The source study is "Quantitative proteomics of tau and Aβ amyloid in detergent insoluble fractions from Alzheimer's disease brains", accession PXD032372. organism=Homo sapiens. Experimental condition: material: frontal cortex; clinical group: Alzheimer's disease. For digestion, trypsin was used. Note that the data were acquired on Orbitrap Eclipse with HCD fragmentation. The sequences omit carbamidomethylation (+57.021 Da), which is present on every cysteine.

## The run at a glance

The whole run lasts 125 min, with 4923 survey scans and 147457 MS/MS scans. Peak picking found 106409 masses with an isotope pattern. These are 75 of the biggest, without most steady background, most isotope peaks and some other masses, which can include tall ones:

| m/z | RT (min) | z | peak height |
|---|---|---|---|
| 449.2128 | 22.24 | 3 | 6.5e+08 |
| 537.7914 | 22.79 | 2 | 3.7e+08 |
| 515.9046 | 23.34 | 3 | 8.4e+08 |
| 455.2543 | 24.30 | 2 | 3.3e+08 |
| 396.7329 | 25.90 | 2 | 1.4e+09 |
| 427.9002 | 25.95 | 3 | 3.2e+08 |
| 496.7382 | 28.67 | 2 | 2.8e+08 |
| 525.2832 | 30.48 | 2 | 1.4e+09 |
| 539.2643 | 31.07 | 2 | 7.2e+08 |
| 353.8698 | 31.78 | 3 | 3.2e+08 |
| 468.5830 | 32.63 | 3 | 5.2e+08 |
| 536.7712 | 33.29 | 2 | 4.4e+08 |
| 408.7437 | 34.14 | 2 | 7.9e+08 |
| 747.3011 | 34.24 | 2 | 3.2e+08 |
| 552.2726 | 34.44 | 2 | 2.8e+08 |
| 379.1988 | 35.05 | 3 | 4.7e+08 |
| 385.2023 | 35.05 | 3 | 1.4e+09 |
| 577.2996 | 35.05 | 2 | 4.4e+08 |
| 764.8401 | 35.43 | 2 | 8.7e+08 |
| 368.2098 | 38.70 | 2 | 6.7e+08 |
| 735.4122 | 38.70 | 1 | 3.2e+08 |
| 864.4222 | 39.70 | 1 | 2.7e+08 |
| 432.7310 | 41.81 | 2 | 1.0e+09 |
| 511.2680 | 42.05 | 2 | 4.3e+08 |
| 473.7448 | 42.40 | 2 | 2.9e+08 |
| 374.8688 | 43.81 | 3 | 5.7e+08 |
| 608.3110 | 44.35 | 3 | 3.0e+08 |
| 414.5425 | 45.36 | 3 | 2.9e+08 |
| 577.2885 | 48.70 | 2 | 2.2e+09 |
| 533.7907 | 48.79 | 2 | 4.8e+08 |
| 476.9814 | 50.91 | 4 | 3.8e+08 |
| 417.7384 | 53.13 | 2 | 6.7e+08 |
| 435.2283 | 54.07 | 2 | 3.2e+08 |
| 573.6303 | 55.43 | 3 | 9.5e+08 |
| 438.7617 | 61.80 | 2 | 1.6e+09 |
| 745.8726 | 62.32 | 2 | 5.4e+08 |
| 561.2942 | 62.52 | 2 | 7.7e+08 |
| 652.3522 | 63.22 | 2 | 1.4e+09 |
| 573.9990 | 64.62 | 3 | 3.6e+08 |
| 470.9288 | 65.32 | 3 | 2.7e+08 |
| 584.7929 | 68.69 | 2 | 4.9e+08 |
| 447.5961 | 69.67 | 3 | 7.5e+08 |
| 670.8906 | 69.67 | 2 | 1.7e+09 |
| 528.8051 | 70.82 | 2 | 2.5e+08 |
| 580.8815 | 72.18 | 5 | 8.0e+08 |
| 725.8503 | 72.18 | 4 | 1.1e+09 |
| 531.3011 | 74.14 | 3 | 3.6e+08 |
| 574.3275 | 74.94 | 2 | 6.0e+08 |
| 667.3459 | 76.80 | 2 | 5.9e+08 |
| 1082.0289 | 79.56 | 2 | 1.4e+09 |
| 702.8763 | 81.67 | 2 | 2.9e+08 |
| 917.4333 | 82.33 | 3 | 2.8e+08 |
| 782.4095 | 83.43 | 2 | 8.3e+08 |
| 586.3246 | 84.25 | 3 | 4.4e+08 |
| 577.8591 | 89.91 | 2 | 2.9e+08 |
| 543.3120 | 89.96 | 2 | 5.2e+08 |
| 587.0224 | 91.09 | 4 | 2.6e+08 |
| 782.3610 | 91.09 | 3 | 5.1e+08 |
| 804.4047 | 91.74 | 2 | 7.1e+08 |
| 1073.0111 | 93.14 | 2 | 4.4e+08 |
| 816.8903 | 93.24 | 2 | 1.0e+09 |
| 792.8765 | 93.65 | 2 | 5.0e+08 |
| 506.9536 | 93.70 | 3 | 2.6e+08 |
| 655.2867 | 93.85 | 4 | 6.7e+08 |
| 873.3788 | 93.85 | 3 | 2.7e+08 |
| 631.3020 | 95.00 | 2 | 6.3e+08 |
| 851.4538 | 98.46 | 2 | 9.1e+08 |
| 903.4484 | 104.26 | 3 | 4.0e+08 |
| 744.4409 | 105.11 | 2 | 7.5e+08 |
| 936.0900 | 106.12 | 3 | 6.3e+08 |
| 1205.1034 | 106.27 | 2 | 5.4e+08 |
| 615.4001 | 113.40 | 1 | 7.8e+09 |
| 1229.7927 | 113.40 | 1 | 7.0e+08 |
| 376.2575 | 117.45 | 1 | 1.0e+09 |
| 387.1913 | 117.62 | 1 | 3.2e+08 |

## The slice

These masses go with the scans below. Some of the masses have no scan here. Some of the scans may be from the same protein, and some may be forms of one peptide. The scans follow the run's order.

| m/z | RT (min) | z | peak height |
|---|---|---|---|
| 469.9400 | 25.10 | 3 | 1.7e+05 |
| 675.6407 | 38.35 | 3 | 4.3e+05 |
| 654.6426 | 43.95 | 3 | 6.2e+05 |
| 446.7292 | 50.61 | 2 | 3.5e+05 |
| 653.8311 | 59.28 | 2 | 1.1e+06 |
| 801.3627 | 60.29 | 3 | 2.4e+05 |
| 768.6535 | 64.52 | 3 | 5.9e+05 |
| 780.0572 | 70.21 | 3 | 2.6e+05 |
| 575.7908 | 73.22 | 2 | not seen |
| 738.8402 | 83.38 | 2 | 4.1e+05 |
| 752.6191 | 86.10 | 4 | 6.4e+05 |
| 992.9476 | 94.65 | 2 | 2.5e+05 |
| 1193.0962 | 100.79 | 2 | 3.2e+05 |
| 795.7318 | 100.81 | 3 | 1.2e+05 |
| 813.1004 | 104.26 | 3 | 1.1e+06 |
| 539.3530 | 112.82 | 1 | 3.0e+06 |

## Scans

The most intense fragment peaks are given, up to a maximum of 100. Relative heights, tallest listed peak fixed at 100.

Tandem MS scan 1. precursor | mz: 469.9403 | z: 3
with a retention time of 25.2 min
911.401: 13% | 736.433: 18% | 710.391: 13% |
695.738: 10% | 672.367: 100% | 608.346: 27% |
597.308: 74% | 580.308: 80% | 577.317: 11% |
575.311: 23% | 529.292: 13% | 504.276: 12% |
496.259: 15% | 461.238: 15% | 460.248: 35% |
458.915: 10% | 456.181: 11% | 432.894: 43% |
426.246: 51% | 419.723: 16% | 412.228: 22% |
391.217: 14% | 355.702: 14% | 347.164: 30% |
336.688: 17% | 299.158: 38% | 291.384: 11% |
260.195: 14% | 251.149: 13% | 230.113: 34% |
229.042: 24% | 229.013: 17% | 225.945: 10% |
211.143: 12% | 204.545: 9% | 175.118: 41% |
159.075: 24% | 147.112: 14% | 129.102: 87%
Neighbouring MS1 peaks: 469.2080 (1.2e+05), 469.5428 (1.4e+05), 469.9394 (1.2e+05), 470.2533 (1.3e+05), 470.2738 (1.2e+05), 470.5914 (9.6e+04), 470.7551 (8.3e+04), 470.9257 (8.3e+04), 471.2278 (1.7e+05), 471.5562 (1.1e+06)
Peak annotations: 175.118 (y1+), 336.688 (y6++), 412.228 (b4+), 504.276 (y4+), 575.311 (y5+), 608.346 (b6+), 672.367 (y6+), 736.433 (b7+)
Sequence: RAPSPVKPASLER
Estimated confidence: 0.99

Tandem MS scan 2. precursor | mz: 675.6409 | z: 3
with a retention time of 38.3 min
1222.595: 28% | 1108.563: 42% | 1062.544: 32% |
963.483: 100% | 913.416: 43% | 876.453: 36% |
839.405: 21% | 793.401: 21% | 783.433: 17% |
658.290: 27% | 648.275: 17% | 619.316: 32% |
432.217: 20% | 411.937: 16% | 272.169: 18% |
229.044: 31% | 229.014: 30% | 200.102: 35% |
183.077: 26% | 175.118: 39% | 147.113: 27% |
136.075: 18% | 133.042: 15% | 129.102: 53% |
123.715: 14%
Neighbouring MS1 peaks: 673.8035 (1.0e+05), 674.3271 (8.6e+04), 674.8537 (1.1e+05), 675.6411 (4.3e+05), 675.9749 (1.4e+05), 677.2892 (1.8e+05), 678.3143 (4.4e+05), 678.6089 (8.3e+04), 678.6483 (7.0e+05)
Peak annotations: 133.042 (imm. C(cam)), 175.118 (y1+), 183.077 (b2-NH3+), 200.102 (b2+), 619.316 (y5+), 876.453 (y8+), 913.416 (y16++), 963.483 (y9+), 1062.544 (y10+), 1222.595 (y11+)
Sequence: AQSCENLCVSGSLNDSKR
Estimated confidence: 0.90

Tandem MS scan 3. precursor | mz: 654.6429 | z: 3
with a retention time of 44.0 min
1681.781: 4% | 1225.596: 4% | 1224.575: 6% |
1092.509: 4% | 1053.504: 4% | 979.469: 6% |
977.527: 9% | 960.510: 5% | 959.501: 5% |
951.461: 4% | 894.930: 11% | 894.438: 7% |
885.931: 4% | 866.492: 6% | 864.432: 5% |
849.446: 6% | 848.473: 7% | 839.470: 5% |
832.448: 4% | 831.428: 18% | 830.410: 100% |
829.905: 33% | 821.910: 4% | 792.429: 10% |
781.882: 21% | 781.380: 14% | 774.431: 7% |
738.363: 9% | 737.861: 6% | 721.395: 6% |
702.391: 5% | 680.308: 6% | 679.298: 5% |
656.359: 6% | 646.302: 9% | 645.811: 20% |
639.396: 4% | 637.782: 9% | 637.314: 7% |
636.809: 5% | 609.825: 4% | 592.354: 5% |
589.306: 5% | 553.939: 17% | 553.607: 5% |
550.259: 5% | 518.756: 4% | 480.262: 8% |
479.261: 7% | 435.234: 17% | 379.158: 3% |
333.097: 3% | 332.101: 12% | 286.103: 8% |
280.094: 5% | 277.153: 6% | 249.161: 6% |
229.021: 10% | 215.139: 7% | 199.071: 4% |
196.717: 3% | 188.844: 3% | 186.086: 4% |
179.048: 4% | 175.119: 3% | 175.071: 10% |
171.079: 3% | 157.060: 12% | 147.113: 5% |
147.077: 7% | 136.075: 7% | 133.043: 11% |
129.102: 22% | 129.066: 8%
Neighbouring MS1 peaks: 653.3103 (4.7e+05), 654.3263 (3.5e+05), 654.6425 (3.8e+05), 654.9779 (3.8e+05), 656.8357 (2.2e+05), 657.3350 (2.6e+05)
Peak annotations: 136.075 (imm. Y), 147.077 (a2+), 157.060 (b2-H2O+), 175.071 (b2+), 175.119 (y1+), 286.103 (b3-H2O+), 435.234 (y3+), 550.259 (y4+), 553.607 (y14+++), 679.298 (y5+), 737.861 (y12++), 738.363 (y12++ 13C), 781.380 (y13++), 781.882 (y13++ 13C), 829.905 (y14++), 885.931 (y15-NH3++), 894.438 (y15++)
Sequence: SSEPSQERPTALEDYPR
Estimated confidence: 0.99

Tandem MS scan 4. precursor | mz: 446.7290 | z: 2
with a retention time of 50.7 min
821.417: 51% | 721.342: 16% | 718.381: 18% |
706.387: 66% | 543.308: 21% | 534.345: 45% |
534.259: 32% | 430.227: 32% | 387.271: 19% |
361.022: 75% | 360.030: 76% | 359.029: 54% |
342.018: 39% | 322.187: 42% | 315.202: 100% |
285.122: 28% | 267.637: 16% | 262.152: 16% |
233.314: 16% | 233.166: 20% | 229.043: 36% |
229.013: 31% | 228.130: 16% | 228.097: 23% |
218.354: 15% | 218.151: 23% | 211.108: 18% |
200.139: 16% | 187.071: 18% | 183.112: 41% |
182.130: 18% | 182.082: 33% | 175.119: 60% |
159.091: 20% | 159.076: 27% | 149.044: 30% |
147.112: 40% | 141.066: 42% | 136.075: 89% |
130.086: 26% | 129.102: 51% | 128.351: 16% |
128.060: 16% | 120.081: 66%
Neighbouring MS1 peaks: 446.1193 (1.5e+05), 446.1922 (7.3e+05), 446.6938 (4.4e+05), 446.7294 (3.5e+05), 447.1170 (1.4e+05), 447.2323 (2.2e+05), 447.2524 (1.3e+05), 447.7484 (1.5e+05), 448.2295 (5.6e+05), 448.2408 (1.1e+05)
Peak annotations: 120.081 (imm. F), 159.076 (a2+), 175.119 (y1+), 187.071 (b2+), 387.271 (y3+), 534.345 (y4+), 706.387 (y6+), 821.417 (y7+)
Sequence: ADGDFLVR
Estimated confidence: 0.98

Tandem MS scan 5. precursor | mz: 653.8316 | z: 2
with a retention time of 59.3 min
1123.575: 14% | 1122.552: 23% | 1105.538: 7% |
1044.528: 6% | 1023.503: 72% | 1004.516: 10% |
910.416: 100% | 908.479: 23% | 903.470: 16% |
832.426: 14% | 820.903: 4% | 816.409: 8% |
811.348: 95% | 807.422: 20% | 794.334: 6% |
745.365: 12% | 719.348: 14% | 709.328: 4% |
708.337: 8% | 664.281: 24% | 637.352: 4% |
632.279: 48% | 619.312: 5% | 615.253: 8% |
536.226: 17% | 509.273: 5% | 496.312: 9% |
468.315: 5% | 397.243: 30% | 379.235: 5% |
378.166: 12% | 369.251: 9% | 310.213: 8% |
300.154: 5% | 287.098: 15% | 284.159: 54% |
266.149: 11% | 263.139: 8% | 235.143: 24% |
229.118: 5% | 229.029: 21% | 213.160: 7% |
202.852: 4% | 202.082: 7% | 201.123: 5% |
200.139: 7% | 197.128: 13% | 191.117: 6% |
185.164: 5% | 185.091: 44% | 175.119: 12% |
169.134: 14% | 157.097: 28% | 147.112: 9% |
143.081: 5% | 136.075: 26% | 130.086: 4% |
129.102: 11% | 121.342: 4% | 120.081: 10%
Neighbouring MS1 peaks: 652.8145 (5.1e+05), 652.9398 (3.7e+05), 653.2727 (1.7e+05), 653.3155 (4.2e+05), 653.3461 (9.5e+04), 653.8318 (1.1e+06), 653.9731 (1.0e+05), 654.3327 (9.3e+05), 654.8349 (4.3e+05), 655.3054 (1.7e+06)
Peak annotations: 120.081 (imm. F), 157.097 (a2+), 169.134 (int PV-CO), 175.119 (y1+), 185.091 (b2+), 185.164 (int VL-CO), 197.128 (int PV), 202.082 (int NS), 213.160 (int VL), 266.149 (b3-H2O+), 284.159 (b3+), 310.213 (int PVL), 369.251 (a4+), 379.235 (b4-H2O+), 397.243 (b4+), 468.315 (a5+), 496.312 (b5+), 536.226 (y4+), 664.281 (y5+), 811.348 (y6+), 910.416 (y7+), 1023.503 (y8+), 1105.538 (y9-NH3+)
Sequence: SPVLVFQCNSR
Estimated confidence: 0.99

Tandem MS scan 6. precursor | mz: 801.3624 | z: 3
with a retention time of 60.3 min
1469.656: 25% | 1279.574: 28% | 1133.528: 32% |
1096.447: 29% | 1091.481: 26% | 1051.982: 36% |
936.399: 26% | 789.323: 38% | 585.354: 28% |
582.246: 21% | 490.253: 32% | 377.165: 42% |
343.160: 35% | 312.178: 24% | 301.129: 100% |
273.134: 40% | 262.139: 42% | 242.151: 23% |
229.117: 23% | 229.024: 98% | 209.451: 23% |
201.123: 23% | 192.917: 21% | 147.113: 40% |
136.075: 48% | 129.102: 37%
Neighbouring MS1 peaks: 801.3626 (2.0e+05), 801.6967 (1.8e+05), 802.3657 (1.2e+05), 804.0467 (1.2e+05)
Peak annotations: 129.102 (y1-H2O+), 136.075 (imm. Y), 147.113 (y1+), 201.123 (int TV), 229.117 (int ID), 262.139 (y2+), 273.134 (a2+), 301.129 (b2+), 377.165 (y3+), 490.253 (y4+), 1279.574 (y11+)
Sequence: HYTVGSYDSLTSHSDYVIDDK
Estimated confidence: 0.90

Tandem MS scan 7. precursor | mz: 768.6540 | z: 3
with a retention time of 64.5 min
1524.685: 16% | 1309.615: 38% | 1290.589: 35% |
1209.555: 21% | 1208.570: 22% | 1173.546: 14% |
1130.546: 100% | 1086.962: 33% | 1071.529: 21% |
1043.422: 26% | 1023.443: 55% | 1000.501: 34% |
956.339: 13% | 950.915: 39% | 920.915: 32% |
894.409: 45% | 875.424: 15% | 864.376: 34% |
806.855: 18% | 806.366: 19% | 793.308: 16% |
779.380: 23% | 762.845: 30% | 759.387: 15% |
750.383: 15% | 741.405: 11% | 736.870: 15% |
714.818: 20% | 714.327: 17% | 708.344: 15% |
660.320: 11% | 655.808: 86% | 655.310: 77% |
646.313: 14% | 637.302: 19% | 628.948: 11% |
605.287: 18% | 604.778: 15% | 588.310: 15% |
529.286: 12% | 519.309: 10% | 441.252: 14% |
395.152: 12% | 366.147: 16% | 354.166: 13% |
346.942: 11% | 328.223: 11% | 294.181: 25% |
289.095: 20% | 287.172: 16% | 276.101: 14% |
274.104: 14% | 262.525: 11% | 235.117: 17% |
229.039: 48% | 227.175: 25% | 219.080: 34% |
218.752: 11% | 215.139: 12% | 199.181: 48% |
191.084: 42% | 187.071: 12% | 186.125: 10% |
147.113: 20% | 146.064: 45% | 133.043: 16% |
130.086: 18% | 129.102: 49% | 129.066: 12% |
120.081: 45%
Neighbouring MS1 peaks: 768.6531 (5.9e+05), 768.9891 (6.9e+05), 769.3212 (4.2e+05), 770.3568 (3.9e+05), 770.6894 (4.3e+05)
Peak annotations: 120.081 (imm. F), 129.102 (y1-H2O+), 130.086 (y1-NH3+), 133.043 (imm. C(cam)), 147.113 (y1+), 191.084 (a2+), 219.080 (b2+), 274.104 (int SGE), 276.101 (b3+), 294.181 (y2+), 395.152 (int PHC), 441.252 (y3+), 588.310 (y4+), 714.327 (y12++), 762.845 (y13++), 806.366 (y14++), 875.424 (y7+), 1086.962 (y19++), 1130.546 (y10+), 1290.589 (y11+), 1524.685 (y13+)
Sequence: MSGECQSPHCPGTSAEFFFK
Estimated confidence: 0.99

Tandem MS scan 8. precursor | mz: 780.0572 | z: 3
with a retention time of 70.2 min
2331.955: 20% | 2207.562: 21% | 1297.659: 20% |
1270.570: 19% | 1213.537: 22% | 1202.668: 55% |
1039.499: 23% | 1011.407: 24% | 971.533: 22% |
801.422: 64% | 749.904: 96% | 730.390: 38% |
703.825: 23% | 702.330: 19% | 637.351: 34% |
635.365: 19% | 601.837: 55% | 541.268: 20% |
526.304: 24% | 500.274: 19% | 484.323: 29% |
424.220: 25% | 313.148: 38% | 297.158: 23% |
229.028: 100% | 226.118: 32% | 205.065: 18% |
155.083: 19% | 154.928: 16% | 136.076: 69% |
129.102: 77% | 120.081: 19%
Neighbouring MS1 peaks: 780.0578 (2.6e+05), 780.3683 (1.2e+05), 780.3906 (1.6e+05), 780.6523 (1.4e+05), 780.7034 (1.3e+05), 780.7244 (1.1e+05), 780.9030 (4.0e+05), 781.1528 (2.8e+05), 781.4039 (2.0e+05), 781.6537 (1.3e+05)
Peak annotations: 120.081 (imm. F), 129.102 (y1-H2O+), 136.076 (imm. Y), 155.083 (b2+), 226.118 (int GPA), 526.304 (y6+), 635.365 (b7+), 703.825 (b16-H2O++), 730.390 (y8+), 801.422 (y9+), 971.533 (y11+), 1213.537 (b13+), 1270.570 (b14+), 1297.659 (y15+)
Sequence: GPRPGGLDYGAGDGPGLAFGGPGPAK
Estimated confidence: 0.90

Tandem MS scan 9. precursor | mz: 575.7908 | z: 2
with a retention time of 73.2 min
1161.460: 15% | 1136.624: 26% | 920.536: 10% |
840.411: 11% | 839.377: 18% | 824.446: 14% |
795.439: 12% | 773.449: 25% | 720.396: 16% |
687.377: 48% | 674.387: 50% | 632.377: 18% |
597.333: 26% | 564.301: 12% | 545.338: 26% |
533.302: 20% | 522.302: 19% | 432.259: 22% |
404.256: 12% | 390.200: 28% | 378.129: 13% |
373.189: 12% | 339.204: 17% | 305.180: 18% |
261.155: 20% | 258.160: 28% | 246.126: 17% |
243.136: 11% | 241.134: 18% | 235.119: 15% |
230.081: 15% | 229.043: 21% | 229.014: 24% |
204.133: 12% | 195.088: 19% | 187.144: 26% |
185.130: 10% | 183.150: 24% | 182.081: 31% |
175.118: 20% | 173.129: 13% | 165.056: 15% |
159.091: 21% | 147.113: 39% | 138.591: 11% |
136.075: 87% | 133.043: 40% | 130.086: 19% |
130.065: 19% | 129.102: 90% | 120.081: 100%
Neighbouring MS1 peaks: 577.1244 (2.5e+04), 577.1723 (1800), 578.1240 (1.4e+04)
Peak annotations: 120.081 (imm. F), 175.118 (y1+), 258.160 (y2-H2O+), 378.129 (b3+), 432.259 (y4+), 545.338 (y5+), 674.387 (y6+), 773.449 (y7+), 920.536 (y8+)
Sequence: DDFVELGVTR
Estimated confidence: 0.99
Probable co-eluting peptide: LTTFQALQHPWVTGK, charge 3, m/z 576.31; its peaks: 147.113 (y1+), 204.133 (y2+), 305.180 (y3+), 687.377 (y6+), 824.446 (y7+), 1136.624 (y10+)

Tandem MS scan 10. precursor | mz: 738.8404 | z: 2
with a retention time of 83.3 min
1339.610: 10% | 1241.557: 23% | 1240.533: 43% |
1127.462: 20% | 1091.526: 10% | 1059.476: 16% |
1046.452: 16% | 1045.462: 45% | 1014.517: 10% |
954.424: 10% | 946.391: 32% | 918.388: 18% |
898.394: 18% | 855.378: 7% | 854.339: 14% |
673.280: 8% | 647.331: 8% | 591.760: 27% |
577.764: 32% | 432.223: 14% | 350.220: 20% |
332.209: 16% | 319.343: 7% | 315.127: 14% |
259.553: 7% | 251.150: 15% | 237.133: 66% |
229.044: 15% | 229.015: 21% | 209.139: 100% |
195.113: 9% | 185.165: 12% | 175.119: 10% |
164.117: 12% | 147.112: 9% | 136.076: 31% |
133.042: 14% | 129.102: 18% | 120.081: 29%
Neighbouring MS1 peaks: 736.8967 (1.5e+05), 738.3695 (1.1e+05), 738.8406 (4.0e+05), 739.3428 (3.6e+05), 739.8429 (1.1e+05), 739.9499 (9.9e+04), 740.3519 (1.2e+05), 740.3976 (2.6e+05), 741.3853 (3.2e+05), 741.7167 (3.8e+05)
Peak annotations: 120.081 (imm. F), 133.042 (imm. C(cam)), 136.076 (imm. Y), 209.139 (a2+), 237.133 (b2+), 251.150 (int HL), 332.209 (b3-H2O+), 350.220 (b3+), 432.223 (y3+), 591.760 (b9++), 854.339 (y6+), 898.394 (b7+), 1045.462 (b8+), 1127.462 (y8+), 1240.533 (y9+), 1339.610 (y10+)
Sequence: HVICLDCFHLY
Estimated confidence: 0.99

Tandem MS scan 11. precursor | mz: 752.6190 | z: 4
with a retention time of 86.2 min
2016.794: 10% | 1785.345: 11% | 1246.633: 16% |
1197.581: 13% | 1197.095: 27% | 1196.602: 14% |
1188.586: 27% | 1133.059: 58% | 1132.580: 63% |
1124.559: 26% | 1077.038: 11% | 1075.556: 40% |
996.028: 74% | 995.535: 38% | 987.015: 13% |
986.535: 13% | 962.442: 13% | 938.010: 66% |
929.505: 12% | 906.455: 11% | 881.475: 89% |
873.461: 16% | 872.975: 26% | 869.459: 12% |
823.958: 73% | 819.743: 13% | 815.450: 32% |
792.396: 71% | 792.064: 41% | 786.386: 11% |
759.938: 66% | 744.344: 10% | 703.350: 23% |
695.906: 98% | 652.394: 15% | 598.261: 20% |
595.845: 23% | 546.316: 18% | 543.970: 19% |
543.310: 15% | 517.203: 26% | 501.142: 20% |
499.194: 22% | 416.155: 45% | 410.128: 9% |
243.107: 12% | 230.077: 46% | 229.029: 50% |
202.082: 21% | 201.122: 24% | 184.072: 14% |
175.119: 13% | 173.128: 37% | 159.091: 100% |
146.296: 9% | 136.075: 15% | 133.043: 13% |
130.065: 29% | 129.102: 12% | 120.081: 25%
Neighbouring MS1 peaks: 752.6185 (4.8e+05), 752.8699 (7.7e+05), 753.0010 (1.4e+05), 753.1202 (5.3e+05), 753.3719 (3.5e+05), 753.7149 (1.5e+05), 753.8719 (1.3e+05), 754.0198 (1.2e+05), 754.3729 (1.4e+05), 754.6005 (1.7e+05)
Peak annotations: 133.043 (imm. C(cam)), 159.091 (imm. W), 173.128 (int TV-CO), 175.119 (y1+), 201.122 (int TV), 202.082 (a2+), 230.077 (b2+), 243.107 (int QN), 416.155 (b3+), 499.194 (b4-H2O+), 517.203 (b4+), 546.316 (y8++), 595.845 (y9++), 598.261 (b5-H2O+), 652.394 (y10++), 695.906 (y11++), 744.344 (b6+), 759.938 (y12++), 815.450 (y13-NH3++), 823.958 (y13++), 872.975 (y14-NH3++), 881.475 (y14++), 929.505 (y15-NH3++), 938.010 (y15++), 986.535 (y16-H2O++), 987.015 (y16-NH3++), 995.535 (y16++), 996.028 (y16++ 13C), 1075.556 (y17++), 1132.580 (y18++), 1196.602 (y19++), 1197.095 (y19++ 13C), 1197.581 (b20++)
Sequence: NDWTVQNCDLDQQSIVHIVQRPWR
Estimated confidence: 0.99

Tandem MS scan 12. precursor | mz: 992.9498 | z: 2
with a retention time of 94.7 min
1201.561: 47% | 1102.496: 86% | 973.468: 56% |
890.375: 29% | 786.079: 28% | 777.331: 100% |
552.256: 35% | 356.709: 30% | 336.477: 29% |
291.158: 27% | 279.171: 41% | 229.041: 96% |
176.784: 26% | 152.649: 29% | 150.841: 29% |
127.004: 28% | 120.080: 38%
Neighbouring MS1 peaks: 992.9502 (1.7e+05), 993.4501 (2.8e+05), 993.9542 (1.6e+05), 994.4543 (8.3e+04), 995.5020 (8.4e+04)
Peak annotations: 120.080 (imm. F), 279.171 (y2+), 777.331 (b7+), 973.468 (b9+), 1102.496 (b10+), 1201.561 (b11+)
Sequence: FNSSHGFPVEVDSDTSIF
Estimated confidence: 0.90

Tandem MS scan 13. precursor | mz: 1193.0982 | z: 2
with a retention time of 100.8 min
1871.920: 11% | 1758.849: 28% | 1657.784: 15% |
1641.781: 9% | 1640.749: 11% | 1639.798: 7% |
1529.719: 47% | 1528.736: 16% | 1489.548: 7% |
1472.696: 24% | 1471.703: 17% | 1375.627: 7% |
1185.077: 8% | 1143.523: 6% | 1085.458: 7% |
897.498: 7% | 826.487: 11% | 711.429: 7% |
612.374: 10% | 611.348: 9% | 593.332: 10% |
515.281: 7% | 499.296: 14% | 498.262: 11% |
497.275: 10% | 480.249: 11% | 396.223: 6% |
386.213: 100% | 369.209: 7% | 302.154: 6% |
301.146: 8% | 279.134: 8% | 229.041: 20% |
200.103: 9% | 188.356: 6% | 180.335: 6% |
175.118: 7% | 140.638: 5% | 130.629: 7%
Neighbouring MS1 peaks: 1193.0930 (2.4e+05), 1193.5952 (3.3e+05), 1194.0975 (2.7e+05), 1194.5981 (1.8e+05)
Peak annotations: 175.118 (y1+), 200.103 (b2+), 301.146 (b3+), 386.213 (y3+), 396.223 (b4-H2O+), 497.275 (b5-H2O+), 498.262 (b5-NH3+), 499.296 (y4+), 515.281 (b5+), 611.348 (b6-NH3+), 612.374 (y5+), 826.487 (y7+), 1471.703 (y12+), 1472.696 (y12+ 13C), 1528.736 (y13+)
Sequence: QATLTLTQGPSCWDDVLIPNR
Estimated confidence: 0.99

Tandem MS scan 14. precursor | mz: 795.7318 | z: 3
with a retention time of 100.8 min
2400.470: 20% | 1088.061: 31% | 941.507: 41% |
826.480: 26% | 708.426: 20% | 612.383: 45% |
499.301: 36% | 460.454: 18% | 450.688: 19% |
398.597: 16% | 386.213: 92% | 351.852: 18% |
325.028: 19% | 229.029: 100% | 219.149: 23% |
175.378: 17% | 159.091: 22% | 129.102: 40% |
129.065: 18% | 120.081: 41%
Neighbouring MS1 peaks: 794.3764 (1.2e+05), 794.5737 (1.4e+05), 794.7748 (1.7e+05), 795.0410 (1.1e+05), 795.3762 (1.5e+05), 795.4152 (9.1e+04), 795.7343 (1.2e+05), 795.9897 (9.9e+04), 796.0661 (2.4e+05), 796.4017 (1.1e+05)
The same neutral mass as scan 13, in a different charge state and at about the same time. Shared peaks include scan 13's y3+, y4+, y5+ and y7+.
Peak annotations: 159.091 (imm. W), 386.213 (y3+), 499.301 (y4+), 612.383 (y5+), 826.480 (y7+), 941.507 (y8+)
Sequence: QATLTLTQGPSCWDDVLIPNR
Estimated confidence: 0.90

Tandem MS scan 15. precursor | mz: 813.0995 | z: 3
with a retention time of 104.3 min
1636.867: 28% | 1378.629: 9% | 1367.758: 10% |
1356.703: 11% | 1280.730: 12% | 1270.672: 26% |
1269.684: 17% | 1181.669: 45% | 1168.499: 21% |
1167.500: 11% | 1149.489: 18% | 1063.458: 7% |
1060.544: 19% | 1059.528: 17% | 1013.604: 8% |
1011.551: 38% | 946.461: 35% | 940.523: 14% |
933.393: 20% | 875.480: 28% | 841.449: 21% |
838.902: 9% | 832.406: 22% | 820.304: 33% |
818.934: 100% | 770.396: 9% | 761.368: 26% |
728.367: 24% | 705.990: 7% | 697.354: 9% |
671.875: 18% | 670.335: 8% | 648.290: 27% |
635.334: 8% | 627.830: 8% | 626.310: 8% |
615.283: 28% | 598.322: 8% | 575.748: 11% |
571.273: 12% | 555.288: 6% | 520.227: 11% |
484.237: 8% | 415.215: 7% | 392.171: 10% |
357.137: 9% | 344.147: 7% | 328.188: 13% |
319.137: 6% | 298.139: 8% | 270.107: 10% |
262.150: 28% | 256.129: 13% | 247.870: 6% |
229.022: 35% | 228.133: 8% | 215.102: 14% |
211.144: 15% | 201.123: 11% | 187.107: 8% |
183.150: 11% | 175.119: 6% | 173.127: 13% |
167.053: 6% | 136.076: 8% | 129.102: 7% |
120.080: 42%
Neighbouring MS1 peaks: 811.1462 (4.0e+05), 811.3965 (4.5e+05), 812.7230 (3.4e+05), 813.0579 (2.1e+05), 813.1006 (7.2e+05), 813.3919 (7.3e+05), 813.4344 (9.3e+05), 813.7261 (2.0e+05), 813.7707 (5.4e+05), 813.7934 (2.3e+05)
Peak annotations: 173.127 (int LS-CO), 175.119 (y1+), 183.150 (int LP-CO), 187.107 (a2+), 201.123 (int LS), 211.144 (int LP), 215.102 (b2+), 262.150 (y2+), 270.107 (int PGD), 328.188 (b3+), 357.137 (int PGDS), 415.215 (b4+), 484.237 (b5-H2O+), 571.273 (b6-H2O+), 615.283 (y5+), 670.335 (b7-H2O+), 728.367 (y6+), 770.396 (y15++), 818.934 (y16++), 841.449 (y7+), 875.480 (y17++), 940.523 (y8+), 1011.551 (y9+), 1181.669 (y11+), 1280.730 (y12+), 1367.758 (y13+), 1636.867 (y16+)
Sequence: VDLSSSVLPGDSVGLAVILHTDSR
Estimated confidence: 0.99
Probable co-eluting peptide: HSTYDTDLFSPLLNAIQQGCR, charge 3, m/z 812.72; its peaks: 392.171 (y3+), 520.227 (y4+), 648.290 (y5+), 761.368 (y6+), 820.304 (b7+), 832.406 (y7+), 933.393 (b8+), 1059.528 (y9+), 1167.500 (b10+), 1356.703 (y12+)

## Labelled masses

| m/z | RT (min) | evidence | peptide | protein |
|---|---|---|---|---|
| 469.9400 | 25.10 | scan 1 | RAPSPVKPASLER | SHANK3 |
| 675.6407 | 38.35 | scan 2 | AQSCENLCVSGSLNDSKR | SORBS1 |
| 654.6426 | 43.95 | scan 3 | SSEPSQERPTALEDYPR | SORBS1 |
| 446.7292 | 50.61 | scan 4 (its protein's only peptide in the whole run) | ADGDFLVR | SHC2 (rests on one peptide) |
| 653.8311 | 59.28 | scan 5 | SPVLVFQCNSR | PRKN |
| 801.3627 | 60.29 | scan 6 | HYTVGSYDSLTSHSDYVIDDK | SHANK3 |
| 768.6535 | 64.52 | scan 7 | MSGECQSPHCPGTSAEFFFK | PRKN |
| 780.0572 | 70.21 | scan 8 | GPRPGGLDYGAGDGPGLAFGGPGPAK | SHANK3 |
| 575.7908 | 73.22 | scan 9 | DDFVELGVTR | SHANK3 |
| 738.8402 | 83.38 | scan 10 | HVICLDCFHLY | PRKN |
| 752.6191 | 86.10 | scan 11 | NDWTVQNCDLDQQSIVHIVQRPWR | PRKN |
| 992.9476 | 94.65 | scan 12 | FNSSHGFPVEVDSDTSIF | PRKN |
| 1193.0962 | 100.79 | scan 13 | QATLTLTQGPSCWDDVLIPNR | PRKN |
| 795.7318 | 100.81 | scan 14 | QATLTLTQGPSCWDDVLIPNR | PRKN |
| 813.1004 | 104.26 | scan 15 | VDLSSSVLPGDSVGLAVILHTDSR | PRKN |
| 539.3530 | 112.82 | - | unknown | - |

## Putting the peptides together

- Scans 1, 6, 8 and 9: 4 peptides of SH3 and multiple ankyrin repeat domains protein 3 (SHANK3, Q9BYB0). These scans cover residues 625-645, 1066-1091, 1649-1661 and 1780-1789 of its 1806 residues.
- Scans 2 and 3: 2 peptides of Isoform 12 of Sorbin and SH3 domain-containing protein 1 (SORBS1, Q9BX66-12). These scans cover residues 552-569 and 923-939 of its 1294 residues.
- Scans 5, 7, 10, 11, 12, 13, 14 and 15: 7 peptides of E3 ubiquitin-protein ligase parkin (PRKN, O60260). These scans cover residues 7-24, 52-75, 105-128, 171-211 and 246-267 of its 465 residues.